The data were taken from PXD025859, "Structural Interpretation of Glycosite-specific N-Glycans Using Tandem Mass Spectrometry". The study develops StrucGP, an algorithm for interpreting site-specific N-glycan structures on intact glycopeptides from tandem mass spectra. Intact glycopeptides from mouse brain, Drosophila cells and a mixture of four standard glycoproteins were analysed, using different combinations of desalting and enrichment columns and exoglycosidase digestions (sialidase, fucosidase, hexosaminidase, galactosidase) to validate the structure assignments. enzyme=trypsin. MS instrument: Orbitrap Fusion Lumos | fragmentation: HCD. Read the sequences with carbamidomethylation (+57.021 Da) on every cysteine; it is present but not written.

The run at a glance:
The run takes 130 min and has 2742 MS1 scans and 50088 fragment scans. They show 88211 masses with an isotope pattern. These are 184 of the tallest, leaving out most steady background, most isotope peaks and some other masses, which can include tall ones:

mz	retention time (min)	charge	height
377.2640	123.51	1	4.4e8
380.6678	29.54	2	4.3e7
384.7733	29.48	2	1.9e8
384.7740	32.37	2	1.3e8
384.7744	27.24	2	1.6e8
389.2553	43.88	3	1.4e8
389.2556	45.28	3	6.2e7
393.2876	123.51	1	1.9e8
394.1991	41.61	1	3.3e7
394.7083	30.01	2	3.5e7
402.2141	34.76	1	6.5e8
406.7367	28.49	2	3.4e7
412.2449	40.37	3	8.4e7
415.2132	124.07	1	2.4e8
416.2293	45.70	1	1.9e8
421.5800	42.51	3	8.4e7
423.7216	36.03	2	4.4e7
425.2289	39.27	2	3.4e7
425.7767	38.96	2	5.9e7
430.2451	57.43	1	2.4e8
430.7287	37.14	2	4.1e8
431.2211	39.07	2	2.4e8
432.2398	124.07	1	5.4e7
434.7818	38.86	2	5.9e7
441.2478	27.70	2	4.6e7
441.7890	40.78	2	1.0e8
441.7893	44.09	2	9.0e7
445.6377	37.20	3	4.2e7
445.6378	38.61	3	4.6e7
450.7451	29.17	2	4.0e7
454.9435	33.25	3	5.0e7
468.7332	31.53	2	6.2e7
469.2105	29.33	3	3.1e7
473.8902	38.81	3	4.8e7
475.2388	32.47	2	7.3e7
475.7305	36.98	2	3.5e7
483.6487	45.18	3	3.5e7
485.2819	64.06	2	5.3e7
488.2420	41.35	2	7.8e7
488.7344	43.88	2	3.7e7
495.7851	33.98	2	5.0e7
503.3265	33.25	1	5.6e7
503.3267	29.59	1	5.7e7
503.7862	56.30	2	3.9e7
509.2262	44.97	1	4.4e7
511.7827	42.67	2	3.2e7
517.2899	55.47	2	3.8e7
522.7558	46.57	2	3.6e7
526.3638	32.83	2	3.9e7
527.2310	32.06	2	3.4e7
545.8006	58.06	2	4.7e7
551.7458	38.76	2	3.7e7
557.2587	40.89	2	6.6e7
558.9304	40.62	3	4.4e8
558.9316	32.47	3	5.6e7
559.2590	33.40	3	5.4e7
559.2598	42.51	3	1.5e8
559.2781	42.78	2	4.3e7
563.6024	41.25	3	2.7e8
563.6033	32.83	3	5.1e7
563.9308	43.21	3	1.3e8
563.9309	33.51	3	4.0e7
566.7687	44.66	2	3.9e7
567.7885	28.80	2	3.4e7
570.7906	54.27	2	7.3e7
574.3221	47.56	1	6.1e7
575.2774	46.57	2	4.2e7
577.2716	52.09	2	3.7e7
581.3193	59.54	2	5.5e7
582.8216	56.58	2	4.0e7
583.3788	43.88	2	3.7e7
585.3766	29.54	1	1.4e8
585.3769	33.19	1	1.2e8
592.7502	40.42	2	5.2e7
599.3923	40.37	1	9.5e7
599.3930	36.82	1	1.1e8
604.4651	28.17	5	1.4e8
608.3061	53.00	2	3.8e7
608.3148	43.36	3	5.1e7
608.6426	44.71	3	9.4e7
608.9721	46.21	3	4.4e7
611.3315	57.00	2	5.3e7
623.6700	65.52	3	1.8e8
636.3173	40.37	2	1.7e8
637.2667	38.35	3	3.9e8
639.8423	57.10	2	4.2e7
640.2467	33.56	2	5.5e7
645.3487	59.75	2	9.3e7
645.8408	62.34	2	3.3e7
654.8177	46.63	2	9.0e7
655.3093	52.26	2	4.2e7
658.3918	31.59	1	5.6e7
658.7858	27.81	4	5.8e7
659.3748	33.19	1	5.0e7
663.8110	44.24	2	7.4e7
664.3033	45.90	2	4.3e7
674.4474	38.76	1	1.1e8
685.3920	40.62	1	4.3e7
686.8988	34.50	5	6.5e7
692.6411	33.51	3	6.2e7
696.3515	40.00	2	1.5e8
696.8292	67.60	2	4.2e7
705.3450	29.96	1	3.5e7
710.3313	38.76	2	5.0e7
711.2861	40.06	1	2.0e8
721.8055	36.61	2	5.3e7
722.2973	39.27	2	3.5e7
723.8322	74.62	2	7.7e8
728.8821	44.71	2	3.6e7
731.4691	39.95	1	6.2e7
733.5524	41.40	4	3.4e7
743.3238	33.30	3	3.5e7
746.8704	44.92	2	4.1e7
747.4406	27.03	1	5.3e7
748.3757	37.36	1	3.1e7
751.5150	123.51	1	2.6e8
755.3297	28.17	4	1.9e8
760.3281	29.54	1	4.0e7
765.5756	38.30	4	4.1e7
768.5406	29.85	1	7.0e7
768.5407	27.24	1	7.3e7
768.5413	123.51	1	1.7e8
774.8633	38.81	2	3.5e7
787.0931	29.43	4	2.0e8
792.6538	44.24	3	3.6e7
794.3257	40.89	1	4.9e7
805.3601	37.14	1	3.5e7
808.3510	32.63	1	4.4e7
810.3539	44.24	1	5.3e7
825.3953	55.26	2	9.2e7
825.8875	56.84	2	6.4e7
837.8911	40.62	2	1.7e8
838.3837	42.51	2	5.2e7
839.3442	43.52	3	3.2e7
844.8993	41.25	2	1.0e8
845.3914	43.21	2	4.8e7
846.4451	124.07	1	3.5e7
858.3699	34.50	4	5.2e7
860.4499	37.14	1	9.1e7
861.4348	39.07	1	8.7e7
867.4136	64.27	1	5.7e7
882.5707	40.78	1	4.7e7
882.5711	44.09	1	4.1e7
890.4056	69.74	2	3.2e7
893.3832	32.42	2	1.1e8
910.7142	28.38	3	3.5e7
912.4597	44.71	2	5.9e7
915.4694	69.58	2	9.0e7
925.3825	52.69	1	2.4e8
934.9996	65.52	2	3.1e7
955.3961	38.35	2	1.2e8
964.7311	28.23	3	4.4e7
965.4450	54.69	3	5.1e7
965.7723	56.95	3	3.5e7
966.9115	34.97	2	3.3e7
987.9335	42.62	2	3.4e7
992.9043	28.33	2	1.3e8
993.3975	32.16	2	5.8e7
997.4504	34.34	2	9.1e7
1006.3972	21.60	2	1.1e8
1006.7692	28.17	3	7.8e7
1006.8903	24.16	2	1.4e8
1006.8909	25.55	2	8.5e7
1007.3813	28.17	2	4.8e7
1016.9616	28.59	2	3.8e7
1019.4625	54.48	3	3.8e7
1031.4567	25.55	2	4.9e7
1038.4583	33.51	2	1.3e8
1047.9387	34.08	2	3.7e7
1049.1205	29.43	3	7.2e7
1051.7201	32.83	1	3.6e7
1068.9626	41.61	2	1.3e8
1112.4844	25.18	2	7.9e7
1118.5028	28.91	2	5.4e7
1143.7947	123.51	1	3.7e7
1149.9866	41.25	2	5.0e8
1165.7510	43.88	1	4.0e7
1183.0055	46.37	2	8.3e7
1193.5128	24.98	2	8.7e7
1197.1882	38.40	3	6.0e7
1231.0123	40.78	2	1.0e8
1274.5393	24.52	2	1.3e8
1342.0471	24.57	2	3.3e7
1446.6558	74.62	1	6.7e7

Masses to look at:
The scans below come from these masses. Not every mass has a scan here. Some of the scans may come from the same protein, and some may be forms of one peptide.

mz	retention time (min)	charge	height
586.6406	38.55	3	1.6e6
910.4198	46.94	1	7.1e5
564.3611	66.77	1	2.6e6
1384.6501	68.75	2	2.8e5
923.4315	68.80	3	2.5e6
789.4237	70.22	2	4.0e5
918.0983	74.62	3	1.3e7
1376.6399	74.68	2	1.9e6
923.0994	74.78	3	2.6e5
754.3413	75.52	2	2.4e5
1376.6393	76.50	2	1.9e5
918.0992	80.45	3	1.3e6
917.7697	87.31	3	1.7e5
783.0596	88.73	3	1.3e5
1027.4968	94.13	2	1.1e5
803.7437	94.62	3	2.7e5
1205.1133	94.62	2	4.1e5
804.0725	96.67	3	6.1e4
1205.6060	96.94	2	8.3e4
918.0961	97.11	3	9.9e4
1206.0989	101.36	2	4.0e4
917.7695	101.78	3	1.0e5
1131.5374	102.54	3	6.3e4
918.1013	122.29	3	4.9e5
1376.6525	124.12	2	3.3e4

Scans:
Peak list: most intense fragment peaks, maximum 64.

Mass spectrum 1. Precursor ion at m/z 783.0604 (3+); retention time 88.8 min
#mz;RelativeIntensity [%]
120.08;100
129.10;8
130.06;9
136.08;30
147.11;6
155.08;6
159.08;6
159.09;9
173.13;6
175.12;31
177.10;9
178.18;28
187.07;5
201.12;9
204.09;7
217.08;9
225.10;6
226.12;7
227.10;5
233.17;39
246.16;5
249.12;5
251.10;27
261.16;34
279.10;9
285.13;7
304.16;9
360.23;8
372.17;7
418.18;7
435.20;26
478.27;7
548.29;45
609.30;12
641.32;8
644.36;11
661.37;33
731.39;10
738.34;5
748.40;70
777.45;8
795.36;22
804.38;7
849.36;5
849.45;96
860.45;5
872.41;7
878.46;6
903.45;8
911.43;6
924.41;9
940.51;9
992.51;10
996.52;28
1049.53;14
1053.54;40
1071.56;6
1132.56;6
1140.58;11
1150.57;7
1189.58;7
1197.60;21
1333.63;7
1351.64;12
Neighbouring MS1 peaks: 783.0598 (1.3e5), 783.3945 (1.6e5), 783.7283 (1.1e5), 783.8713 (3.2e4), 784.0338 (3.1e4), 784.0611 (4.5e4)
Peptide candidates:
1. FLVFHSFGGGTGSGFTSLLMER 0.99
Protein: Tubulin alpha-1A chain (Tuba1a, P68369) (or a close relative)
Peaks accounted for: 175.12 (y1+), 304.16 (y2+), 435.20 (y3+), 548.29 (y4+), 661.37 (y5+), 748.40 (y6+), 849.45 (y7+), 996.52 (y8+), 1053.54 (y9+), 1140.58 (y10+), 1197.60 (y11+), 261.16 (b2+), 360.23 (b3+), 644.36 (b5+), 731.39 (b6+), 878.46 (b7+), 1049.53 (b10+), 1150.57 (b11+), 1351.64 (b14+), 418.18 (y3-NH3+), 641.32 (y12-NH3++), 860.45 (b7-H2O+), 1132.56 (b11-H2O+), 1189.58 (b12-H2O+), 1333.63 (b14-H2O+), 233.17 (a2+), 159.08 (internal-GT), 173.13 (internal-SL-CO), 201.12 (internal-SL), 225.10 (internal-HS), 249.12 (internal-FT), 285.13 (internal-FH), 372.17 (internal-FHS), 120.08 (imm. F)

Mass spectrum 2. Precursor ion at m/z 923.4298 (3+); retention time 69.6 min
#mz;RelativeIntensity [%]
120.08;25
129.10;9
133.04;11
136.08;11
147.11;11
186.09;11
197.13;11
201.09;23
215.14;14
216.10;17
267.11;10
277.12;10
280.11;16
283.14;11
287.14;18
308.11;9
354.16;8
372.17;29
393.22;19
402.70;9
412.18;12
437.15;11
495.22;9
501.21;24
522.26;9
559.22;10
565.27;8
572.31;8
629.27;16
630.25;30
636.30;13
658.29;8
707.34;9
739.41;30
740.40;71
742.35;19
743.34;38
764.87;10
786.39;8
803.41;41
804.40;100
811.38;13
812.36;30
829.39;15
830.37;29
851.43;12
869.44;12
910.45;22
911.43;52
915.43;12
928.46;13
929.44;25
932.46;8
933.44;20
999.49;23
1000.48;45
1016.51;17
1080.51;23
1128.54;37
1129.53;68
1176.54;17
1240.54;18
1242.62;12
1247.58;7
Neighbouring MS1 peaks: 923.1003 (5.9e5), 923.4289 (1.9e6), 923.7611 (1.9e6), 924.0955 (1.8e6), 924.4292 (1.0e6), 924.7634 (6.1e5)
Peptide candidates:
1. AYHEQ(deam)LSVAEITNACFEPANQ(deam)M(ox)VK 0.80
Protein: Tubulin alpha-1A chain (Tuba1a, P68369) (or a close relative), if the peptide is right
Peaks accounted for: 147.11 (y1+), 393.22 (y3+), 522.26 (y4+), 636.30 (y5+), 707.34 (y6+), 804.40 (y7+), 402.70 (y7++), 933.44 (y8+), 1080.51 (y9+), 1240.54 (y10+), 372.17 (b3+), 501.21 (b4+), 630.25 (b5+), 743.34 (b6+), 830.37 (b7+), 929.44 (b8+), 1000.48 (b9+), 1129.53 (b10+), 565.27 (b10++), 764.87 (b14++), 129.10 (y1-H2O+), 572.31 (y5-CH4SO+), 740.40 (y7-CH4SO+), 869.44 (y8-CH4SO+), 915.43 (y8-H2O+), 1016.51 (y9-CH4SO+), 1176.54 (y10-CH4SO+), 1247.58 (y11-CH4SO+), 811.38 (y14-H2O++), 354.16 (b3-H2O+), 812.36 (b7-H2O+), 911.43 (b8-H2O+), 186.09 (internal-NA), 197.13 (internal-IT-H2O), 201.09 (internal-AE), 215.14 (internal-IT), 216.10 (internal-TN), 267.11 (internal-HE), 277.12 (internal-FE), 280.11 (internal-CF-CO), 283.14 (internal-PAN), 287.14 (internal-TNA), 308.11 (internal-CF), 412.18 (internal-EPAN), 437.15 (internal-CFE), 559.22 (internal-YHEQ(deam)), 658.29 (internal-PANQ(deam)M(ox)V), 120.08 (imm. F), 133.04 (imm. C(cam)), 136.08 (imm. Y)

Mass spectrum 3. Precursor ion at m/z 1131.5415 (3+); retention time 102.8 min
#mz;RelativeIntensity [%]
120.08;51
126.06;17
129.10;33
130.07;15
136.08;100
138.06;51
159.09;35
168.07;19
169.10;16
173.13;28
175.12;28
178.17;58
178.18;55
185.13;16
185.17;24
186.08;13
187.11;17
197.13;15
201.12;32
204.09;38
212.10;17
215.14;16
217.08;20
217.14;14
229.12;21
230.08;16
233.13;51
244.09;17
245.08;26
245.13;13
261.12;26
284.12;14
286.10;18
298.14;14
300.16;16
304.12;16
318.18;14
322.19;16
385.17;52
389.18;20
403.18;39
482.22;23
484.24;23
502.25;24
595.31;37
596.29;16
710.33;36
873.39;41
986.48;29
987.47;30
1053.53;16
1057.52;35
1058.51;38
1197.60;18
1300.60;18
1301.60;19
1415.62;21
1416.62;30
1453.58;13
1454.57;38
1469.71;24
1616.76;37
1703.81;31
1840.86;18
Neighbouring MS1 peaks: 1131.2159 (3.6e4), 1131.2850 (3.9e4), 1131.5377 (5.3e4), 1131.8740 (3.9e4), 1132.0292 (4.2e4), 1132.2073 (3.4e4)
Peptide candidates:
1. LADQ(deam)CTGLQ(deam)GFLVFHSFGGGTGSGFTSLLMER 0.35
2. LADQCTGLQ(deam)GFLVFHSFGGGTGSGFTSLLMER as its M+1 isotope 0.25
3. LADQ(deam)CTGLQGFLVFHSFGGGTGSGFTSLLMER as its M+1 isotope 0.25
Protein: Tubulin alpha-1A chain (Tuba1a, P68369) (or a close relative)
Peaks accounted for (best match): 175.12 (y1+), 1053.53 (y9+), 1197.60 (y11+), 1469.71 (y15+), 1616.76 (y16+), 1703.81 (y17+), 1840.86 (y18+), 185.13 (b2+), 300.16 (b3+), 322.19 (y5-H2O++), 120.08 (imm. F)

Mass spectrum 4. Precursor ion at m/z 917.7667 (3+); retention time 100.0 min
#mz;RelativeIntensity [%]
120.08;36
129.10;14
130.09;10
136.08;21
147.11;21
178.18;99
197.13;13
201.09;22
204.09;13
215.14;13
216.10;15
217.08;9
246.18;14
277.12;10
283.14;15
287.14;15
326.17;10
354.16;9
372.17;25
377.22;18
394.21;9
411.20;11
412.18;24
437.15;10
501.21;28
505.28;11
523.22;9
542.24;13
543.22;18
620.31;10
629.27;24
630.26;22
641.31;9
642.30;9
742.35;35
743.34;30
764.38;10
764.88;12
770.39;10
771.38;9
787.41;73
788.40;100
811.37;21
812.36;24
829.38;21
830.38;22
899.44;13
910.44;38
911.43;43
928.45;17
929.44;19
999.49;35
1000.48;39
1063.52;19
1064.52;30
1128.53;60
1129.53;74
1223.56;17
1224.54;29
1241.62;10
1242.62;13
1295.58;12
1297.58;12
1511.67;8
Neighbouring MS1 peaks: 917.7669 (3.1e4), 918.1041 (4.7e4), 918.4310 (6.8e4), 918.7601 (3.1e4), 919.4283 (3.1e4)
Peptide candidates:
1. AYHEQLSVAEITNACFEPAN(deam)QMVK 0.90
2. AYHEQLSVAEITNACFEPANQ(deam)MVK 0.05
Protein: Tubulin alpha-1A chain (Tuba1a, P68369) (or a close relative)
Peaks accounted for (best match): 147.11 (y1+), 246.18 (y2+), 377.22 (y3+), 505.28 (y4+), 620.31 (y5+), 788.40 (y7+), 1064.52 (y9+), 1224.54 (y10+), 1295.58 (y11+), 372.17 (b3+), 501.21 (b4+), 629.27 (b5+), 742.35 (b6+), 829.38 (b7+), 928.45 (b8+), 999.49 (b9+), 1128.53 (b10+), 1241.62 (b11+), 764.38 (b14++), 129.10 (y1-H2O+), 130.09 (y1-NH3+), 771.38 (y7-NH3+), 899.44 (y8-H2O+), 354.16 (b3-H2O+), 811.37 (b7-H2O+), 812.36 (b7-NH3+), 910.44 (b8-H2O+), 911.43 (b8-NH3+), 197.13 (internal-IT-H2O), 201.09 (internal-AE), 215.14 (internal-IT), 216.10 (internal-TN), 277.12 (internal-FE), 287.14 (internal-TNA), 412.18 (internal-PAN(deam)Q), 437.15 (internal-CFE), 543.22 (internal-PAN(deam)QM), 642.30 (internal-PAN(deam)QMV), 120.08 (imm. F), 136.08 (imm. Y), 764.88 (b14++ isotope), 830.38 (b7+ isotope), 1129.53 (b10+ isotope), 1242.62 (b11+ isotope)

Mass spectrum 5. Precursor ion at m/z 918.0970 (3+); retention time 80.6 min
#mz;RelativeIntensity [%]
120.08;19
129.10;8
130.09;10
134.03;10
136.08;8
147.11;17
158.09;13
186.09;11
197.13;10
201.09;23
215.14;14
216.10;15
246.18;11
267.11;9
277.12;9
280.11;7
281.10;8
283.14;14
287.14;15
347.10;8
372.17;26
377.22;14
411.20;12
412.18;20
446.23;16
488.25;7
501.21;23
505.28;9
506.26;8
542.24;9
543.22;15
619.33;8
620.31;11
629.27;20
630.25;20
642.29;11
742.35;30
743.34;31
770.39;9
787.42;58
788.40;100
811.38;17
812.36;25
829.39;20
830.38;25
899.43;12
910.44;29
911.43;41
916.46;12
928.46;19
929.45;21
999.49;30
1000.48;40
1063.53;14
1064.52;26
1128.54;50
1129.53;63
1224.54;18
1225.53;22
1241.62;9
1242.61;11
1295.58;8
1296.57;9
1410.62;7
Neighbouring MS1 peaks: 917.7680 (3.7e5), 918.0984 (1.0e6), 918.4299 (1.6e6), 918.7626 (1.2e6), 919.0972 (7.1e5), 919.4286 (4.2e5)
Relative to scan 4, the neutral mass is about 0.99 Da heavier. The peaks in common include scan 4's y2+, y3+, y4+, y5+, y7+, y9+, y10+ and y11+.
Peptide candidates:
1. AYHEQLSVAEITN(deam)ACFEPAN(deam)QMVK 0.60
2. AYHEQLSVAEITN(deam)ACFEPANQ(deam)MVK 0.30
3. AYHEQLSVAEITNACFEPAN(deam)QMVK as its M+1 isotope 0.05
Protein: Tubulin alpha-1A chain (Tuba1a, P68369) (or a close relative)
Peaks accounted for (best match): 147.11 (y1+), 246.18 (y2+), 377.22 (y3+), 505.28 (y4+), 620.31 (y5+), 788.40 (y7+), 1064.52 (y9+), 1224.54 (y10+), 1295.58 (y11+), 1410.62 (y12+), 372.17 (b3+), 501.21 (b4+), 629.27 (b5+), 742.35 (b6+), 829.39 (b7+), 928.46 (b8+), 999.49 (b9+), 1128.54 (b10+), 1241.62 (b11+), 129.10 (y1-H2O+), 130.09 (y1-NH3+), 488.25 (y4-NH3+), 899.43 (y8-H2O+), 811.38 (b7-H2O+), 812.36 (b7-NH3+), 910.44 (b8-H2O+), 911.43 (b8-NH3+), 197.13 (internal-IT-H2O), 201.09 (internal-AE), 215.14 (internal-IT), 267.11 (internal-HE), 277.12 (internal-FE), 347.10 (internal-N(deam)AC), 412.18 (internal-PAN(deam)Q), 543.22 (internal-PAN(deam)QM), 642.29 (internal-PAN(deam)QMV), 120.08 (imm. F), 136.08 (imm. Y), 1242.61 (b11+ isotope)

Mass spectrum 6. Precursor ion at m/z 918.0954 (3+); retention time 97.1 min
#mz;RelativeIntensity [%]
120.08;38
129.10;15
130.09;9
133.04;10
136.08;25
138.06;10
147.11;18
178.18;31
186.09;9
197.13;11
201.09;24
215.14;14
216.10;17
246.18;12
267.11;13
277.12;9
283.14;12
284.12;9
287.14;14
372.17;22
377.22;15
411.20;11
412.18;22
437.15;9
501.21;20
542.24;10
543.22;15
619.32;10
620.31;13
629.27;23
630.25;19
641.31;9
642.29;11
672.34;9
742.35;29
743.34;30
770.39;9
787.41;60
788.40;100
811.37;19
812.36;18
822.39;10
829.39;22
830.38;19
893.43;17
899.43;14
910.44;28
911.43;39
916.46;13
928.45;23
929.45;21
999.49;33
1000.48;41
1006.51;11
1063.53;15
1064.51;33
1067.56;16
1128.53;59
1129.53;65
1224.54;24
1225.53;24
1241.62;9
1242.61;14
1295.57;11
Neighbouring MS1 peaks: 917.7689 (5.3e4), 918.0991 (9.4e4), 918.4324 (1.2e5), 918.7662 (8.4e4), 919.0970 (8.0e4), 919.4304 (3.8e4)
Peptide candidates:
1. AYHEQLSVAEITN(deam)ACFEPANQ(deam)MVK 0.45
2. AYHEQLSVAEITN(deam)ACFEPAN(deam)QMVK 0.25
3. AYHEQLSVAEITNACFEPANQ(deam)MVK as its M+1 isotope 0.10
Protein: Tubulin alpha-1A chain (Tuba1a, P68369) (or a close relative)
Peaks accounted for (best match): 147.11 (y1+), 246.18 (y2+), 377.22 (y3+), 620.31 (y5+), 788.40 (y7+), 1064.51 (y9+), 1224.54 (y10+), 1295.57 (y11+), 372.17 (b3+), 501.21 (b4+), 629.27 (b5+), 742.35 (b6+), 829.39 (b7+), 928.45 (b8+), 999.49 (b9+), 1128.53 (b10+), 1241.62 (b11+), 129.10 (y1-H2O+), 130.09 (y1-NH3+), 899.43 (y8-H2O+), 811.37 (b7-H2O+), 812.36 (b7-NH3+), 910.44 (b8-H2O+), 911.43 (b8-NH3+), 186.09 (internal-AN), 197.13 (internal-IT-H2O), 201.09 (internal-AE), 215.14 (internal-IT), 267.11 (internal-HE), 277.12 (internal-FE), 283.14 (internal-PAN), 412.18 (internal-EPAN), 437.15 (internal-CFE), 543.22 (internal-PANQ(deam)M), 642.29 (internal-PANQ(deam)MV), 120.08 (imm. F), 133.04 (imm. C(cam)), 136.08 (imm. Y), 1129.53 (b10+ isotope)

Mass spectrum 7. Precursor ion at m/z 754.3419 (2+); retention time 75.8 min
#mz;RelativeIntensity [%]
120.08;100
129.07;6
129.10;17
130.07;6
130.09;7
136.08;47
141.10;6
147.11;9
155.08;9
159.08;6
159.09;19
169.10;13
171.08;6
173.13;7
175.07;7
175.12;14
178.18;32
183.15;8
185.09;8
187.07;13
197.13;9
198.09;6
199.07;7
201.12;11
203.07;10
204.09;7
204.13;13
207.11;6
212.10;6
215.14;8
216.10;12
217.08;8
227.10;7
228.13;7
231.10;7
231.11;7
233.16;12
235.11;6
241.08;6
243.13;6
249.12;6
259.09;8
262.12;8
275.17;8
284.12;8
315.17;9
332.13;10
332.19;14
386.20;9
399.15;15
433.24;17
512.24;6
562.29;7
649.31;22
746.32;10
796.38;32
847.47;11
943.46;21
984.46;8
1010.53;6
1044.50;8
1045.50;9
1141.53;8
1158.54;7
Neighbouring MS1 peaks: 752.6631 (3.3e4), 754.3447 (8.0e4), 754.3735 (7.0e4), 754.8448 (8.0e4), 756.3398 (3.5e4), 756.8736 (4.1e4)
Peptide candidates:
1. DSFNTFFSETGAGK 0.99
Protein: Tubulin alpha-1A chain (Tuba1a, P68369) (or a close relative)
Peaks accounted for: 147.11 (y1+), 204.13 (y2+), 275.17 (y3+), 332.19 (y4+), 433.24 (y5+), 562.29 (y6+), 649.31 (y7+), 796.38 (y8+), 943.46 (y9+), 1044.50 (y10+), 1158.54 (y11+), 203.07 (b2+), 129.10 (y1-H2O+), 130.09 (y1-NH3+), 315.17 (y4-NH3+), 1141.53 (y11-NH3+), 332.13 (b3-H2O+), 175.07 (a2+), 129.07 (internal-GA), 159.08 (internal-TG), 198.09 (internal-NT-H2O), 199.07 (internal-SE-H2O), 207.11 (internal-SF-CO), 216.10 (internal-NT), 217.08 (internal-SE), 231.10 (internal-ET), 231.11 (internal-TF-H2O), 235.11 (internal-SF), 249.12 (internal-TF), 262.12 (internal-FN), 120.08 (imm. F), 1045.50 (y10+ isotope)

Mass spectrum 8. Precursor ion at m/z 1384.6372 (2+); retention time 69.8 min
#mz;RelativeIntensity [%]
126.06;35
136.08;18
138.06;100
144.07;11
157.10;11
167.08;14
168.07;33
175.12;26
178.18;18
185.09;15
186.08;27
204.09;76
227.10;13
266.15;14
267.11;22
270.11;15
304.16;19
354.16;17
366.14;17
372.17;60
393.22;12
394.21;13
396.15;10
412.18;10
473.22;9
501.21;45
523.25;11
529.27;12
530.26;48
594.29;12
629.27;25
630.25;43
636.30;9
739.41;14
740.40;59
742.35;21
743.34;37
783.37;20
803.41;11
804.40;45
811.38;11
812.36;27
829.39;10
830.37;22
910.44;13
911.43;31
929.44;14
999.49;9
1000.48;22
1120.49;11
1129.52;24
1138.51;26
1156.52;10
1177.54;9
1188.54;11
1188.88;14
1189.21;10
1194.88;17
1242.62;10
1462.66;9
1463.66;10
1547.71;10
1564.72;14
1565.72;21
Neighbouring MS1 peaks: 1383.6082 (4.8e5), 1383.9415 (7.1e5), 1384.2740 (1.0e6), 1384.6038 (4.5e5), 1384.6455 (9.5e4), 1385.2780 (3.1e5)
Peptide candidates:
1. AYHEQ(deam)LSVAEITNACFEPANQ(deam)M(ox)VK 0.75
2. AYHEQ(deam)LSVAEITNACFEPAN(deam)QM(ox)VK 0.20
Protein: Tubulin alpha-1A chain (Tuba1a, P68369) (or a close relative)
Peaks accounted for (best match): 393.22 (y3+), 636.30 (y5+), 804.40 (y7+), 372.17 (b3+), 501.21 (b4+), 630.25 (b5+), 743.34 (b6+), 830.37 (b7+), 929.44 (b8+), 1000.48 (b9+), 1129.52 (b10+), 1242.62 (b11+), 1188.54 (b21++), 740.40 (y7-CH4SO+), 811.38 (y14-H2O++), 354.16 (b3-H2O+), 812.36 (b7-H2O+), 911.43 (b8-H2O+), 473.22 (a4+), 396.15 (internal-HEQ(deam)), 412.18 (internal-EPAN), 136.08 (imm. Y)

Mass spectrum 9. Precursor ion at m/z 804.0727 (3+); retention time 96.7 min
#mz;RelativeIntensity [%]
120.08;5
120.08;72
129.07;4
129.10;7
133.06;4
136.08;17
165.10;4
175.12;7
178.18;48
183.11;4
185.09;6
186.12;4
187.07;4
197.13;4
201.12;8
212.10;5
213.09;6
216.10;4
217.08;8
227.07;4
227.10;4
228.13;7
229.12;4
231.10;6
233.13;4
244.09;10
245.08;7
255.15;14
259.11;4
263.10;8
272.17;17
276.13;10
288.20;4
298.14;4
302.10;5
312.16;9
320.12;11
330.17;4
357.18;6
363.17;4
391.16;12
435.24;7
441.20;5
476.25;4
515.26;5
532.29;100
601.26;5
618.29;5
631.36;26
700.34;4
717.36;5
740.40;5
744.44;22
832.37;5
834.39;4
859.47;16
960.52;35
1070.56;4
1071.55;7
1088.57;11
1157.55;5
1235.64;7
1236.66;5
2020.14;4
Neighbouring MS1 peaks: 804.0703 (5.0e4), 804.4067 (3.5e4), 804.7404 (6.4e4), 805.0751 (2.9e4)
Peptide candidates:
1. FDGALNVDLTEFQTN(deam)LVPYPR 0.99
Protein: Tubulin alpha-1A chain (Tuba1a, P68369) (or a close relative)
Peaks accounted for: 175.12 (y1+), 272.17 (y2+), 435.24 (y3+), 532.29 (y4+), 631.36 (y5+), 744.44 (y6+), 859.47 (y7+), 960.52 (y8+), 1088.57 (y9+), 1235.64 (y10+), 263.10 (b2+), 320.12 (b3+), 391.16 (b4+), 618.29 (b6+), 717.36 (b7+), 255.15 (y2-NH3+), 515.26 (y4-NH3+), 1070.56 (y9-H2O+), 1071.55 (y9-NH3+), 601.26 (b6-NH3+), 700.34 (b7-NH3+), 1157.55 (b11-H2O+), 363.17 (a4+), 129.07 (internal-GA), 197.13 (internal-VP), 201.12 (internal-DL-CO), 213.09 (internal-TE-H2O), 217.08 (internal-TN(deam)), 228.13 (internal-LN), 229.12 (internal-DL), 231.10 (internal-TE), 244.09 (internal-DGA), 276.13 (internal-FQ), 312.16 (internal-DLT-H2O), 330.17 (internal-DLT), 357.18 (internal-DGAL), 120.08 (imm. F), 136.08 (imm. Y)

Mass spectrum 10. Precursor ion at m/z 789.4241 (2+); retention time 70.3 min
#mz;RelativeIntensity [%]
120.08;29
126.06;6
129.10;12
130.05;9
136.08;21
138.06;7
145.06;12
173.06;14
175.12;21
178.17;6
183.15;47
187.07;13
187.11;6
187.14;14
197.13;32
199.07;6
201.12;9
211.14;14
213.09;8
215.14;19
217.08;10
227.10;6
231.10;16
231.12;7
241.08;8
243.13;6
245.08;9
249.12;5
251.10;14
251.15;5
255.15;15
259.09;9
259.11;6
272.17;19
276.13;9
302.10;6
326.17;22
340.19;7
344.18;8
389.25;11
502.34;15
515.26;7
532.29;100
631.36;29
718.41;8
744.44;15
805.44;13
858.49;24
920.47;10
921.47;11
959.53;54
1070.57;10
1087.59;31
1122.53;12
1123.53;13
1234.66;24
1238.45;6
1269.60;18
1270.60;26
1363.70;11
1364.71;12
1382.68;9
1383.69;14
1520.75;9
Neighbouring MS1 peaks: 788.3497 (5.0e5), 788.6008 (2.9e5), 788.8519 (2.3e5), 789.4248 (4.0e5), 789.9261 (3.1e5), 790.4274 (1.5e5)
Relative to scan 9, the neutral mass is about 832.36 Da lighter. Shared peaks include that scan's y1+, y2+, y4+, y5+ and y6+.
Peptide candidates:
1. LTEFQTNLVPYPR 0.99
Protein: Tubulin alpha-1A chain (Tuba1a, P68369) (or a close relative)
Peaks accounted for: 175.12 (y1+), 272.17 (y2+), 532.29 (y4+), 631.36 (y5+), 744.44 (y6+), 858.49 (y7+), 959.53 (y8+), 1087.59 (y9+), 1234.66 (y10+), 1363.70 (y11+), 215.14 (b2+), 344.18 (b3+), 255.15 (y2-NH3+), 515.26 (y4-NH3+), 1070.57 (y9-NH3+), 197.13 (b2-H2O+), 326.17 (b3-H2O+), 187.14 (a2+), 213.09 (internal-TE-H2O), 231.10 (internal-TE), 276.13 (internal-FQ), 120.08 (imm. F), 136.08 (imm. Y), 1364.71 (y11+ isotope)

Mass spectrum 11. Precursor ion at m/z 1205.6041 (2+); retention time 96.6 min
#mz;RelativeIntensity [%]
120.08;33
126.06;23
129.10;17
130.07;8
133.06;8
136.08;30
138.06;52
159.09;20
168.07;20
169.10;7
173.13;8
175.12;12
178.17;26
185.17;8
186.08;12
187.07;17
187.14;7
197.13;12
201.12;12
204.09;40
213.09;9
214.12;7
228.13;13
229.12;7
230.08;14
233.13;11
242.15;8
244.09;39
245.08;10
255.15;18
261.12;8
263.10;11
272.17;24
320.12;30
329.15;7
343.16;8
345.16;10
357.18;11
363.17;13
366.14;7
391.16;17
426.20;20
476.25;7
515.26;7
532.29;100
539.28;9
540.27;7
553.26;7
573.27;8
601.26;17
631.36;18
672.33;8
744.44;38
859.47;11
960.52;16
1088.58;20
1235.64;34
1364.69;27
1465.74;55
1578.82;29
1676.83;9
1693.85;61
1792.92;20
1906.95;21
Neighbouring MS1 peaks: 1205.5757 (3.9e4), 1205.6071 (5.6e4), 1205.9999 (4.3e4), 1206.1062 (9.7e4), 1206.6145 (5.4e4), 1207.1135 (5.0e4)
The same neutral mass as scan 9, in a different charge state and at about the same time. Shared peaks include scan 9's y2+, y4+, y5+, y6+, y7+, y8+, y9+ and y10+.
Peptide candidates:
1. FDGALNVDLTEFQTN(deam)LVPYPR 0.99
Protein: Tubulin alpha-1A chain (Tuba1a, P68369) (or a close relative)
Peaks accounted for: 175.12 (y1+), 272.17 (y2+), 532.29 (y4+), 631.36 (y5+), 744.44 (y6+), 859.47 (y7+), 960.52 (y8+), 1088.58 (y9+), 1235.64 (y10+), 1364.69 (y11+), 1465.74 (y12+), 1578.82 (y13+), 1693.85 (y14+), 1792.92 (y15+), 1906.95 (y16+), 263.10 (b2+), 320.12 (b3+), 391.16 (b4+), 255.15 (y2-NH3+), 515.26 (y4-NH3+), 1676.83 (y14-NH3+), 601.26 (b6-NH3+), 363.17 (a4+), 197.13 (internal-VP), 201.12 (internal-DL-CO), 214.12 (internal-NV), 228.13 (internal-LN), 229.12 (internal-DL), 233.13 (internal-PY-CO), 242.15 (internal-GAL), 244.09 (internal-DGA), 261.12 (internal-PY), 329.15 (internal-NVD), 357.18 (internal-DGAL), 120.08 (imm. F), 136.08 (imm. Y)

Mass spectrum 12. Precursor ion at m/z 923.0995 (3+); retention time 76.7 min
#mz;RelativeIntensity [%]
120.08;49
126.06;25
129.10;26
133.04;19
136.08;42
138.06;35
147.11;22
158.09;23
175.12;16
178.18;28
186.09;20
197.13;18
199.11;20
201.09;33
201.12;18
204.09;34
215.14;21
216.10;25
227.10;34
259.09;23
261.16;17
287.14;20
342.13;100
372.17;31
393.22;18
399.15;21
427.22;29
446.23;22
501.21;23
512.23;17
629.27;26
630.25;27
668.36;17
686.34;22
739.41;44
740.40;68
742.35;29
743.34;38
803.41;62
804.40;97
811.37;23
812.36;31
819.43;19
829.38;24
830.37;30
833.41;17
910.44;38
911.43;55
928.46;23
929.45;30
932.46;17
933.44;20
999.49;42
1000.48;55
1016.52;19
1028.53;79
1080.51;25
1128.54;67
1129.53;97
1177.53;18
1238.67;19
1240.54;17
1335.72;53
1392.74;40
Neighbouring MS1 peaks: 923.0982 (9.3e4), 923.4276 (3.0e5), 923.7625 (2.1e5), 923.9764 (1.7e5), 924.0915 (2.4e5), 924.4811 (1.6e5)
Against scan 4, the neutral mass is about 16.00 Da heavier. Shared peaks include scan 4's b4+, b5+, b6+, b7+, b8+, b9+, b10+ and y1+. Moved by the same mass: scan 4's y3+ to 393.22, y7+ to 804.40, y9+ to 1080.51, y10+ to 1240.54.
Peptide candidates:
1. AYHEQLSVAEITNACFEPANQ(deam)M(ox)VK 0.60
2. AYHEQLSVAEITNACFEPAN(deam)QM(ox)VK 0.30
Protein: Tubulin alpha-1A chain (Tuba1a, P68369) (or a close relative)
Peaks accounted for (best match): 147.11 (y1+), 393.22 (y3+), 804.40 (y7+), 933.44 (y8+), 1080.51 (y9+), 1240.54 (y10+), 372.17 (b3+), 501.21 (b4+), 629.27 (b5+), 742.35 (b6+), 829.38 (b7+), 928.46 (b8+), 999.49 (b9+), 1128.54 (b10+), 129.10 (y1-H2O+), 740.40 (y7-CH4SO+), 811.37 (b7-H2O+), 812.36 (b7-NH3+), 910.44 (b8-H2O+), 911.43 (b8-NH3+), 287.14 (internal-TNA), 120.08 (imm. F), 133.04 (imm. C(cam)), 136.08 (imm. Y)

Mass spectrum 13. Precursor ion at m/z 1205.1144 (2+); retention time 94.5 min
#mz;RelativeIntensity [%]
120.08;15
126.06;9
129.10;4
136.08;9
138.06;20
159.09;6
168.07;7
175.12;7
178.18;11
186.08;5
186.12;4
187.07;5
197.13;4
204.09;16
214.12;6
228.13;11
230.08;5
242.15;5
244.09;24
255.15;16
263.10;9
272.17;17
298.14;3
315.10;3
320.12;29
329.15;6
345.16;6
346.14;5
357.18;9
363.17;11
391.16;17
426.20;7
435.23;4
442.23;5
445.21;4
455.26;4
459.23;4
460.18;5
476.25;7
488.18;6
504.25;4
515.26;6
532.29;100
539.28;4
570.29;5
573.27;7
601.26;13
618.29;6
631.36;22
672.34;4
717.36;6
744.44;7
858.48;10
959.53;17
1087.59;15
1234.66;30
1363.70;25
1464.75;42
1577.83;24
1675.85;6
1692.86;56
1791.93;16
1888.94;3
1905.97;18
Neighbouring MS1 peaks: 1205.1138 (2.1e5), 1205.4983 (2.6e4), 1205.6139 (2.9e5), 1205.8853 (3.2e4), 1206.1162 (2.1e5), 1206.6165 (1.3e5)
Against scan 11, the neutral mass is about 0.98 Da lighter. Recurring here: scan 11's b2+, b3+, b4+, y1+, y2+, y4+, y5+ and y6+. Shifted by that mass: that scan's y7+ to 858.48, y8+ to 959.53, y9+ to 1087.59, y10+ to 1234.66, y11+ to 1363.70.
Peptide candidates:
1. FDGALNVDLTEFQTNLVPYPR 0.99
Protein: Tubulin alpha-1A chain (Tuba1a, P68369) (or a close relative)
Peaks accounted for: 175.12 (y1+), 272.17 (y2+), 435.23 (y3+), 532.29 (y4+), 631.36 (y5+), 744.44 (y6+), 858.48 (y7+), 959.53 (y8+), 1087.59 (y9+), 1234.66 (y10+), 1363.70 (y11+), 1464.75 (y12+), 1577.83 (y13+), 1692.86 (y14+), 1791.93 (y15+), 1905.97 (y16+), 263.10 (b2+), 320.12 (b3+), 391.16 (b4+), 504.25 (b5+), 618.29 (b6+), 717.36 (b7+), 255.15 (y2-NH3+), 515.26 (y4-NH3+), 1888.94 (y16-NH3+), 601.26 (b6-NH3+), 363.17 (a4+), 476.25 (a5+), 186.12 (internal-NV-CO), 197.13 (internal-VP), 214.12 (internal-NV), 228.13 (internal-LN), 242.15 (internal-GAL), 244.09 (internal-DGA), 329.15 (internal-NVD), 357.18 (internal-DGAL), 442.23 (internal-LNVD), 120.08 (imm. F), 136.08 (imm. Y)

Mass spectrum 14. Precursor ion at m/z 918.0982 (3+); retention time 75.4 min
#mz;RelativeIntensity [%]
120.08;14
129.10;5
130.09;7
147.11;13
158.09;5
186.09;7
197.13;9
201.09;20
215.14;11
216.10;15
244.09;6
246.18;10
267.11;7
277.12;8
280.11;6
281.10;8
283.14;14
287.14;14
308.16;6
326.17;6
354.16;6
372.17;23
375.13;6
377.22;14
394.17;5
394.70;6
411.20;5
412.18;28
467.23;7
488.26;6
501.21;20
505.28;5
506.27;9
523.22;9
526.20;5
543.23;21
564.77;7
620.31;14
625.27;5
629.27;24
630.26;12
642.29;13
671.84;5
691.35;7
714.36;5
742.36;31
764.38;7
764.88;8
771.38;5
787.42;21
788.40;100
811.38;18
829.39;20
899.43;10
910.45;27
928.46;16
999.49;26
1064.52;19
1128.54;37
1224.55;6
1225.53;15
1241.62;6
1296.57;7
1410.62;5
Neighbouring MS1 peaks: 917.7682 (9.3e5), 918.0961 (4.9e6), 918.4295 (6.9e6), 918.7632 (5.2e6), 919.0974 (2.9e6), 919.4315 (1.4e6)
Peptide candidates:
1. AYHEQLSVAEITN(deam)ACFEPAN(deam)QMVK 0.45
2. AYHEQLSVAEITN(deam)ACFEPANQ(deam)MVK 0.30
3. AYHEQLSVAEITNACFEPANQ(deam)MVK as its M+1 isotope 0.15
Protein: Tubulin alpha-1A chain (Tuba1a, P68369) (or a close relative)
Peaks accounted for (best match): 147.11 (y1+), 246.18 (y2+), 377.22 (y3+), 505.28 (y4+), 620.31 (y5+), 691.35 (y6+), 788.40 (y7+), 394.70 (y7++), 1064.52 (y9+), 1224.55 (y10+), 1410.62 (y12+), 372.17 (b3+), 501.21 (b4+), 629.27 (b5+), 742.36 (b6+), 829.39 (b7+), 928.46 (b8+), 999.49 (b9+), 1128.54 (b10+), 564.77 (b10++), 1241.62 (b11+), 671.84 (b12++), 129.10 (y1-H2O+), 130.09 (y1-NH3+), 488.26 (y4-NH3+), 771.38 (y7-NH3+), 899.43 (y8-H2O+), 354.16 (b3-H2O+), 811.38 (b7-H2O+), 910.45 (b8-H2O+), 714.36 (a6+), 197.13 (internal-IT-H2O), 201.09 (internal-AE), 215.14 (internal-IT), 216.10 (internal-N(deam)Q-CO), 244.09 (internal-N(deam)Q), 267.11 (internal-HE), 277.12 (internal-FE), 375.13 (internal-N(deam)QM), 412.18 (internal-PAN(deam)Q), 543.23 (internal-PAN(deam)QM), 642.29 (internal-PAN(deam)QMV), 120.08 (imm. F)

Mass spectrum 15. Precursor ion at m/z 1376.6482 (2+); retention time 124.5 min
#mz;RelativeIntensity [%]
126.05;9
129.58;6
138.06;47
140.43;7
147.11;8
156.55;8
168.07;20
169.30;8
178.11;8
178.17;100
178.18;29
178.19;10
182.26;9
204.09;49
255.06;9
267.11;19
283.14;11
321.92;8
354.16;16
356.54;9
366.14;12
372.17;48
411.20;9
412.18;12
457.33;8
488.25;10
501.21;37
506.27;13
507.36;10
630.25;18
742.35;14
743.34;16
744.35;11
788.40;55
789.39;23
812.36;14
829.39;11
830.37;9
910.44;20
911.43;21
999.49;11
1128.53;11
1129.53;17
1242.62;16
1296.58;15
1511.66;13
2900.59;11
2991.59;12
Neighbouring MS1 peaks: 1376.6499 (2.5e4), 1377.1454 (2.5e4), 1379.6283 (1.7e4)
Relative to scan 4, this peptide measures about 1.00 Da heavier. Recurring here: scan 4's b3+, b4+, y1+ and y7+. Shifted by that mass: scan 4's b10+ to 1129.53, b11+ to 1242.62.
Peptide candidates:
1. AYHEQ(deam)LSVAEITNACFEPANQ(deam)MVK 0.70
2. AYHEQLSVAEITNACFEPANQ(deam)MVK as its M+1 isotope 0.10
Protein: Tubulin alpha-1A chain (Tuba1a, P68369) (or a close relative), if the peptide is right
Peaks accounted for (best match): 147.11 (y1+), 506.27 (y4+), 788.40 (y7+), 812.36 (y14++), 372.17 (b3+), 501.21 (b4+), 630.25 (b5+), 743.34 (b6+), 830.37 (b7+), 1129.53 (b10+), 1242.62 (b11+), 488.25 (y4-H2O+), 354.16 (b3-H2O+), 911.43 (b8-H2O+), 283.14 (internal-PAN), 412.18 (internal-EPAN)

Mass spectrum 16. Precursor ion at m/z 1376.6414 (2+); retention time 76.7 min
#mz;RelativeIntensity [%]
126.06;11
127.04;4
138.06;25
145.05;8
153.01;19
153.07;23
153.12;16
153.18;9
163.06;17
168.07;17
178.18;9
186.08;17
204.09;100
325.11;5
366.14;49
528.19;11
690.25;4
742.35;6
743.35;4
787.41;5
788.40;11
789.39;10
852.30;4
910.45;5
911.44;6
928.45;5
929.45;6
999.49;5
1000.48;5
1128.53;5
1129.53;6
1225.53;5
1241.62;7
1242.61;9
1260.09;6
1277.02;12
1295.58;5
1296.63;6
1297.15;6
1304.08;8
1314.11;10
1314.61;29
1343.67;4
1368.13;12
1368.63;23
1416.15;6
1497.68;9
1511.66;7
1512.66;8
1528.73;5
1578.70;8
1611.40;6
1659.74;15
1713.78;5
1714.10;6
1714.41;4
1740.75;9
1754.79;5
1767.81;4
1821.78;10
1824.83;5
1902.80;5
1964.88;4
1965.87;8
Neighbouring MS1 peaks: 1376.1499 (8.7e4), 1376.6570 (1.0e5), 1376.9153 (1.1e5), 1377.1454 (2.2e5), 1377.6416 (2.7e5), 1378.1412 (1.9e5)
Against scan 4, the neutral mass is about 0.99 Da heavier. Shared peaks include that scan's b6+, b8+, b9+, b10+, b11+, y7+ and y11+.
Peptide candidates:
1. AYHEQLSVAEITN(deam)ACFEPANQ(deam)MVK 0.60
2. AYHEQLSVAEITN(deam)ACFEPAN(deam)QMVK 0.25
Protein: Tubulin alpha-1A chain (Tuba1a, P68369) (or a close relative)
Peaks accounted for (best match): 788.40 (y7+), 1295.58 (y11+), 1511.66 (y13+), 1824.83 (y16+), 742.35 (b6+), 928.45 (b8+), 999.49 (b9+), 1128.53 (b10+), 1241.62 (b11+), 1528.73 (b14+), 1964.88 (b17+), 910.45 (b8-H2O+), 911.44 (b8-NH3+), 1368.13 (parent-NH3++), 1242.61 (b11+ isotope), 1368.63 (parent-NH3++ isotope), 1512.66 (y13+ isotope), 1965.87 (b17+ isotope)

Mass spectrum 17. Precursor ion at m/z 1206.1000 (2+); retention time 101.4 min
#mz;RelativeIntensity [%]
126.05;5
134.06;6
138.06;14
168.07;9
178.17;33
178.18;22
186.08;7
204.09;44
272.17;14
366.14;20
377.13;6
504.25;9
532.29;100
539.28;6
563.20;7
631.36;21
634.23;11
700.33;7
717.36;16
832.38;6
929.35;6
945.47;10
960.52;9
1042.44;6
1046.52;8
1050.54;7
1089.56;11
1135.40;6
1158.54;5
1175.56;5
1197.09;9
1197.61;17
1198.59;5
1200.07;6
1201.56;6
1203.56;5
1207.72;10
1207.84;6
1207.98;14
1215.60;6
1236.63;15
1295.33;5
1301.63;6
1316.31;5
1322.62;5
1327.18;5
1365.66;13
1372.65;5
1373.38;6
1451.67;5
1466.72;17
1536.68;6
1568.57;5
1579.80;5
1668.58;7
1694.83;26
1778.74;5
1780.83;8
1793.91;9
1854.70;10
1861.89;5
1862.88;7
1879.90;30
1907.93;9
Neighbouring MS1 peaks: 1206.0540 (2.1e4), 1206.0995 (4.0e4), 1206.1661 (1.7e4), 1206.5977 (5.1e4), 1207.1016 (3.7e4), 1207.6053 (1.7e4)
Compared with scan 9, this peptide measures about 0.99 Da heavier. The peaks in common include that scan's b7+, y2+, y4+, y5+ and y8+. Shifted by that mass: scan 9's y9+ to 1089.56, y10+ to 1236.63.
Peptide candidates:
1. FDGALNVDLTEFQ(deam)TN(deam)LVPYPR 0.99
Protein: Tubulin alpha-1A chain (Tuba1a, P68369) (or a close relative)
Peaks accounted for: 272.17 (y2+), 532.29 (y4+), 631.36 (y5+), 960.52 (y8+), 1089.56 (y9+), 1236.63 (y10+), 1365.66 (y11+), 1466.72 (y12+), 1579.80 (y13+), 1694.83 (y14+), 1793.91 (y15+), 1907.93 (y16+), 504.25 (b5+), 717.36 (b7+), 832.38 (b8+), 945.47 (b9+), 1046.52 (b10+), 1175.56 (b11+), 1322.62 (b12+), 1451.67 (b13+), 1780.83 (b16+), 1879.90 (b17+), 700.33 (b7-NH3+), 1158.54 (b11-NH3+), 1861.89 (b17-H2O+), 1862.88 (b17-NH3+), 1197.09 (parent-H2O++)

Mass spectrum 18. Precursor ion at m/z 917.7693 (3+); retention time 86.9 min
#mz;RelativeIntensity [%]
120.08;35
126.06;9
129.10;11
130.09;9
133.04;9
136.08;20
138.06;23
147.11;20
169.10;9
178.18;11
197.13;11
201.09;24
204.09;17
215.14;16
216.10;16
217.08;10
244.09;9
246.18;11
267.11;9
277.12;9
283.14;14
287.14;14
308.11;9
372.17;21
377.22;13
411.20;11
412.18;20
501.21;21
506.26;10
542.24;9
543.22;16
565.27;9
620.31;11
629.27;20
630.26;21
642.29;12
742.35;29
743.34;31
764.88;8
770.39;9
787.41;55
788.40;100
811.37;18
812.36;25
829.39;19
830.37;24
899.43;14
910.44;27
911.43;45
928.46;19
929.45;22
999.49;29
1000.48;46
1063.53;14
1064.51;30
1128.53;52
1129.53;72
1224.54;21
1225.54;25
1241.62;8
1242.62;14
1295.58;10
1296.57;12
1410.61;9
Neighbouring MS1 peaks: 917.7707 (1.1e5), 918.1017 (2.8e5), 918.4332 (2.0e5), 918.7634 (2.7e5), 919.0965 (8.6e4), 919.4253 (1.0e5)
Same precursor as scan 4, but 13 min earlier. A modification may sit on another residue here, which would move the fragments between the two sites. Recurring here: scan 4's y1+, y2+, y3+, y5+, y7+, y9+, y10+ and y11+.
Peptide candidates:
1. AYHEQLSVAEITNACFEPANQ(deam)MVK 0.95
Protein: Tubulin alpha-1A chain (Tuba1a, P68369) (or a close relative)
Peaks accounted for: 147.11 (y1+), 246.18 (y2+), 377.22 (y3+), 506.26 (y4+), 620.31 (y5+), 788.40 (y7+), 1064.51 (y9+), 1224.54 (y10+), 1295.58 (y11+), 372.17 (b3+), 501.21 (b4+), 629.27 (b5+), 742.35 (b6+), 829.39 (b7+), 928.46 (b8+), 999.49 (b9+), 1128.53 (b10+), 1241.62 (b11+), 129.10 (y1-H2O+), 130.09 (y1-NH3+), 899.43 (y8-H2O+), 811.37 (b7-H2O+), 910.44 (b8-H2O+), 911.43 (b8-NH3+), 169.10 (internal-PA), 197.13 (internal-IT-H2O), 201.09 (internal-AE), 215.14 (internal-IT), 216.10 (internal-TN), 244.09 (internal-NQ(deam)), 267.11 (internal-HE), 277.12 (internal-FE), 283.14 (internal-PAN), 287.14 (internal-TNA), 308.11 (internal-CF), 412.18 (internal-EPAN), 543.22 (internal-PANQ(deam)M), 642.29 (internal-PANQ(deam)MV), 120.08 (imm. F), 133.04 (imm. C(cam)), 136.08 (imm. Y), 1129.53 (b10+ isotope), 1296.57 (y11+ isotope)

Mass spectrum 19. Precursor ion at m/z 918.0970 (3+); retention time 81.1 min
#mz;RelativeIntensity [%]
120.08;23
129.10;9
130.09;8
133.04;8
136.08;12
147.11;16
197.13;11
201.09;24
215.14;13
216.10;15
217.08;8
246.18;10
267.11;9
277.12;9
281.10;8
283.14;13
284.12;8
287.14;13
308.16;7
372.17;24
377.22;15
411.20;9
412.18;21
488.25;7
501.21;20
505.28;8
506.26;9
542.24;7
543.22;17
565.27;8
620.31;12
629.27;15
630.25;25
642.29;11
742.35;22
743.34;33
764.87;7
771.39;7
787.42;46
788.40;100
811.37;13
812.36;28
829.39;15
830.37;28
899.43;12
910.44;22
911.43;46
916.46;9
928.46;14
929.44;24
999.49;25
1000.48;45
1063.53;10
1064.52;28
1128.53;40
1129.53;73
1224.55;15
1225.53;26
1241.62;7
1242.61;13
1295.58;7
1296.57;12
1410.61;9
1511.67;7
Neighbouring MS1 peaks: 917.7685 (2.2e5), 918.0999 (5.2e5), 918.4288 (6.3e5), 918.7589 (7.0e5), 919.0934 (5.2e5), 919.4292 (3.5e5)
Relative to scan 18, the neutral mass is about 0.98 Da heavier. The peaks in common include scan 18's y1+, y2+, y3+, y5+, y7+, y9+, y10+ and y11+.
Peptide candidates:
1. AYHEQLSVAEITN(deam)ACFEPAN(deam)QMVK 0.60
2. AYHEQLSVAEITN(deam)ACFEPANQ(deam)MVK 0.35
Protein: Tubulin alpha-1A chain (Tuba1a, P68369) (or a close relative)
Peaks accounted for (best match): 147.11 (y1+), 246.18 (y2+), 377.22 (y3+), 505.28 (y4+), 620.31 (y5+), 788.40 (y7+), 1064.52 (y9+), 1224.55 (y10+), 1295.58 (y11+), 1410.61 (y12+), 1511.67 (y13+), 372.17 (b3+), 501.21 (b4+), 629.27 (b5+), 742.35 (b6+), 829.39 (b7+), 928.46 (b8+), 999.49 (b9+), 1128.53 (b10+), 1241.62 (b11+), 764.87 (b14++), 129.10 (y1-H2O+), 130.09 (y1-NH3+), 488.25 (y4-NH3+), 899.43 (y8-H2O+), 811.37 (b7-H2O+), 812.36 (b7-NH3+), 910.44 (b8-H2O+), 911.43 (b8-NH3+), 197.13 (internal-IT-H2O), 201.09 (internal-AE), 215.14 (internal-IT), 217.08 (internal-TN(deam)), 267.11 (internal-HE), 277.12 (internal-FE), 284.12 (internal-PAN(deam)), 412.18 (internal-PAN(deam)Q), 543.22 (internal-PAN(deam)QM), 642.29 (internal-PAN(deam)QMV), 120.08 (imm. F), 133.04 (imm. C(cam)), 136.08 (imm. Y)

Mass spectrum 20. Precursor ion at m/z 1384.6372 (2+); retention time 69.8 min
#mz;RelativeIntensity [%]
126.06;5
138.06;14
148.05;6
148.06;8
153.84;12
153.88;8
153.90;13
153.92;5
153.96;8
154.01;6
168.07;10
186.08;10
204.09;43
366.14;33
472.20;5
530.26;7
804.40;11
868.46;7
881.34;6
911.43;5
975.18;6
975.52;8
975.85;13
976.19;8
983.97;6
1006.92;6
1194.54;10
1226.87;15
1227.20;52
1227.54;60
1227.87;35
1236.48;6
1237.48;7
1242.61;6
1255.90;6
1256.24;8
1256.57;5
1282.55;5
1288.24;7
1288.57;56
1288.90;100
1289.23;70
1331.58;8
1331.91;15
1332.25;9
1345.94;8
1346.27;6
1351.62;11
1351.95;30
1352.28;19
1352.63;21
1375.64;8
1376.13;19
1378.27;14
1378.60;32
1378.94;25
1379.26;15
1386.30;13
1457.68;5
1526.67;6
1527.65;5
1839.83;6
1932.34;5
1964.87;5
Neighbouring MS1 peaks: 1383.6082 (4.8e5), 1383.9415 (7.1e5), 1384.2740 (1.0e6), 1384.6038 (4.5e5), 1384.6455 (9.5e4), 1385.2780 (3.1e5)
Peptide candidates: unidentified

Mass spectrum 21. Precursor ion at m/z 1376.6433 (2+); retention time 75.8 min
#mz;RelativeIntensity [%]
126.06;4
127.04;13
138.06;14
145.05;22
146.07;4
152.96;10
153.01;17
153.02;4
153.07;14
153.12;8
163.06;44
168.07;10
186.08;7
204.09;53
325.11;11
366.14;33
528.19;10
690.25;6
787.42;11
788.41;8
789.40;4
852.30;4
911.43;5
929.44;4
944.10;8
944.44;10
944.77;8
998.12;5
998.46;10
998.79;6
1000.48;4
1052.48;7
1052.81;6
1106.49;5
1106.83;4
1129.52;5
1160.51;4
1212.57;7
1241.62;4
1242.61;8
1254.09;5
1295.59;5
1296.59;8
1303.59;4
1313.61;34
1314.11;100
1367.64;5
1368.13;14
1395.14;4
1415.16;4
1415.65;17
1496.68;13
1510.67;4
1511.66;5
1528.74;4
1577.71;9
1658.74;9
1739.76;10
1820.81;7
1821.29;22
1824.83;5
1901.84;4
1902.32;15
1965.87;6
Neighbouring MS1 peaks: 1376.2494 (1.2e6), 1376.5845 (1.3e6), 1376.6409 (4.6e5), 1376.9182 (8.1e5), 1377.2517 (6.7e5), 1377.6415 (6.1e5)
Peptide candidates:
1. AYHEQ(deam)LSVAEITNACFEPANQ(deam)MVK 0.20
2. AYHEQ(deam)LSVAEITNACFEPAN(deam)QMVK 0.05
Protein: Tubulin alpha-1A chain (Tuba1a, P68369) (or a close relative), if the peptide is right
Peaks accounted for (best match): 788.41 (y7+), 1295.59 (y11+), 1510.67 (y13+), 929.44 (b8+), 1000.48 (b9+), 1129.52 (b10+), 1242.61 (b11+), 1528.74 (b14+), 1303.59 (b23++), 911.43 (b8-H2O+), 1367.64 (parent-H2O++), 1368.13 (parent-NH3++), 1296.59 (y11+ isotope), 1511.66 (y13+ isotope)

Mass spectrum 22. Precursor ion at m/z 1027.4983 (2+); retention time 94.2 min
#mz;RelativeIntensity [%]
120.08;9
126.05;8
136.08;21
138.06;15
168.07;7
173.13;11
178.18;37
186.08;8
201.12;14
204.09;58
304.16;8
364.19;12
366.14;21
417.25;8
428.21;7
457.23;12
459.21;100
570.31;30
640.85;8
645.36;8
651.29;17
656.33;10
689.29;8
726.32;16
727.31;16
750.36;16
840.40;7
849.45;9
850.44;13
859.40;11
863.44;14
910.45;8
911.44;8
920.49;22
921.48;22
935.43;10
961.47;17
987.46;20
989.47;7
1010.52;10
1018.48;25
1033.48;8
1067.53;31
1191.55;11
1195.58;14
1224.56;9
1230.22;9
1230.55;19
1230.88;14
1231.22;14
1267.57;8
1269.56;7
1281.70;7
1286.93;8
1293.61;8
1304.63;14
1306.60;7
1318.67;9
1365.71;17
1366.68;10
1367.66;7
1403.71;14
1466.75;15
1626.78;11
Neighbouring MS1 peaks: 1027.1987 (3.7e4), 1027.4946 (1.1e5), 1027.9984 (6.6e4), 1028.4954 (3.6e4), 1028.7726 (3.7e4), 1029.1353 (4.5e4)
Peptide candidates:
1. LADQCTGLQGFLVFHSFGG 0.99
Protein: Tubulin alpha-1A chain (Tuba1a, P68369) (or a close relative)
Peaks accounted for: 651.29 (y6+), 750.36 (y7+), 863.44 (y8+), 1010.52 (y9+), 1067.53 (y10+), 1195.58 (y11+), 1365.71 (y13+), 1466.75 (y14+), 1626.78 (y15+), 935.43 (y17++), 428.21 (b4+), 689.29 (b6+), 859.40 (b8+), 987.46 (b9+), 1191.55 (b11+), 1304.63 (b12+), 1403.71 (b13+), 961.47 (b17++), 1018.48 (parent-H2O++), 120.08 (imm. F)

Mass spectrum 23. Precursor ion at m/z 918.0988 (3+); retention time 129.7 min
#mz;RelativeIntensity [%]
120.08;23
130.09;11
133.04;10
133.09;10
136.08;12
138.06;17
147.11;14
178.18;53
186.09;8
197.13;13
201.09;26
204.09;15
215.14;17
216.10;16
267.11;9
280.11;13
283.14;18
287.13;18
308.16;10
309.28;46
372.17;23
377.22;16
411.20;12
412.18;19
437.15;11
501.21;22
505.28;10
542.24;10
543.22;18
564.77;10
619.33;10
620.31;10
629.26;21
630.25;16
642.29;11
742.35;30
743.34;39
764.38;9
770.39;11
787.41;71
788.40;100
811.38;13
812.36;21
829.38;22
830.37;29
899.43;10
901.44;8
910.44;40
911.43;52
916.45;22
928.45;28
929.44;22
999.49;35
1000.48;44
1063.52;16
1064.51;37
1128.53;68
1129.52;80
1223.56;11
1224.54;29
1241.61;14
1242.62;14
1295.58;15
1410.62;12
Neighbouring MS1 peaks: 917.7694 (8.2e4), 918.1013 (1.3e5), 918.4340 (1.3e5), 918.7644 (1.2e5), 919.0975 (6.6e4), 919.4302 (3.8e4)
Against scan 18, this peptide measures about 0.99 Da heavier. Recurring here: scan 18's b11+, y1+, y3+, y5+, y7+, y9+, y10+ and y11+.
Peptide candidates:
1. AYHEQLSVAEITN(deam)ACFEPAN(deam)QMVK 0.65
2. AYHEQLSVAEITN(deam)ACFEPANQMVK as its M+1 isotope 0.10
Protein: Tubulin alpha-1A chain (Tuba1a, P68369) (or a close relative), if the peptide is right
Peaks accounted for (best match): 147.11 (y1+), 377.22 (y3+), 505.28 (y4+), 620.31 (y5+), 788.40 (y7+), 1064.51 (y9+), 1224.54 (y10+), 1295.58 (y11+), 1410.62 (y12+), 372.17 (b3+), 501.21 (b4+), 629.26 (b5+), 742.35 (b6+), 829.38 (b7+), 928.45 (b8+), 999.49 (b9+), 1128.53 (b10+), 564.77 (b10++), 1241.61 (b11+), 130.09 (y1-NH3+), 899.43 (y8-H2O+), 811.38 (b7-H2O+), 812.36 (b7-NH3+), 910.44 (b8-H2O+), 911.43 (b8-NH3+), 197.13 (internal-IT-H2O), 201.09 (internal-AE), 215.14 (internal-IT), 267.11 (internal-HE), 412.18 (internal-PAN(deam)Q), 437.15 (internal-CFE), 543.22 (internal-PAN(deam)QM), 642.29 (internal-PAN(deam)QMV), 120.08 (imm. F), 133.04 (imm. C(cam)), 136.08 (imm. Y), 1242.62 (b11+ isotope)

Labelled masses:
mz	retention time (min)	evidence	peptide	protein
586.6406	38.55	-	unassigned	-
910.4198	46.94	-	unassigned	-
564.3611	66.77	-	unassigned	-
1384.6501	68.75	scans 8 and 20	AYHEQ(deam)LSVAEITNACFEPANQ(deam)M(ox)VK (site uncertain)	Tuba1a (or a close relative)
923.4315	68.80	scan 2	AYHEQ(deam)LSVAEITNACFEPANQ(deam)M(ox)VK (uncertain)	Tuba1a (or a close relative), if the peptide is right
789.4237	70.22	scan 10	LTEFQTNLVPYPR	Tuba1a (or a close relative)
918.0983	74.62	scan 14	AYHEQLSVAEITN(deam)ACFEPAN(deam)QMVK (modification uncertain)	Tuba1a (or a close relative)
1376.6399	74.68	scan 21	AYHEQ(deam)LSVAEITNACFEPANQ(deam)MVK (only a guess)	Tuba1a (or a close relative), if the peptide is right
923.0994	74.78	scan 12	AYHEQLSVAEITNACFEPANQ(deam)M(ox)VK (site uncertain)	Tuba1a (or a close relative)
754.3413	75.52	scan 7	DSFNTFFSETGAGK	Tuba1a (or a close relative)
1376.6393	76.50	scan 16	AYHEQLSVAEITN(deam)ACFEPANQ(deam)MVK (site uncertain)	Tuba1a (or a close relative)
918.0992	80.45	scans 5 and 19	AYHEQLSVAEITN(deam)ACFEPAN(deam)QMVK (site uncertain)	Tuba1a (or a close relative)
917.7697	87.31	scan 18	AYHEQLSVAEITNACFEPANQ(deam)MVK	Tuba1a (or a close relative)
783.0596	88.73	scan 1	FLVFHSFGGGTGSGFTSLLMER	Tuba1a (or a close relative)
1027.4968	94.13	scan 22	LADQCTGLQGFLVFHSFGG	Tuba1a (or a close relative)
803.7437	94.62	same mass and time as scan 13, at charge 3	FDGALNVDLTEFQTNLVPYPR	Tuba1a (or a close relative)
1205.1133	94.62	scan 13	FDGALNVDLTEFQTNLVPYPR	Tuba1a (or a close relative)
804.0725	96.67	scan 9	FDGALNVDLTEFQTN(deam)LVPYPR	Tuba1a (or a close relative)
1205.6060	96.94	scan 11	FDGALNVDLTEFQTN(deam)LVPYPR	Tuba1a (or a close relative)
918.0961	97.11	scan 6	AYHEQLSVAEITN(deam)ACFEPANQ(deam)MVK (modification uncertain)	Tuba1a (or a close relative)
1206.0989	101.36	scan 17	FDGALNVDLTEFQ(deam)TN(deam)LVPYPR	Tuba1a (or a close relative)
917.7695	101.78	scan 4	AYHEQLSVAEITNACFEPAN(deam)QMVK (site uncertain)	Tuba1a (or a close relative)
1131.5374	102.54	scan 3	LADQ(deam)CTGLQ(deam)GFLVFHSFGGGTGSGFTSLLMER (uncertain)	Tuba1a (or a close relative)
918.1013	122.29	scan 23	AYHEQLSVAEITN(deam)ACFEPAN(deam)QMVK (uncertain)	Tuba1a (or a close relative), if the peptide is right
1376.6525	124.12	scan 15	AYHEQ(deam)LSVAEITNACFEPANQ(deam)MVK (uncertain)	Tuba1a (or a close relative), if the peptide is right

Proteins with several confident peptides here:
- Scans 1, 3, 4, 5, 6, 7, 8, 9, 10, 11, 12, 13, 14, 16, 17, 18, 19 and 22: 7 peptides of Tubulin alpha-1A chain (Tuba1a, P68369). These scans cover residues 47-60, 125-156, 244-264 and 281-304 of its 451 residues. Each could also come from a close relative. Scans 2, 15, 21 and 23 may belong here too.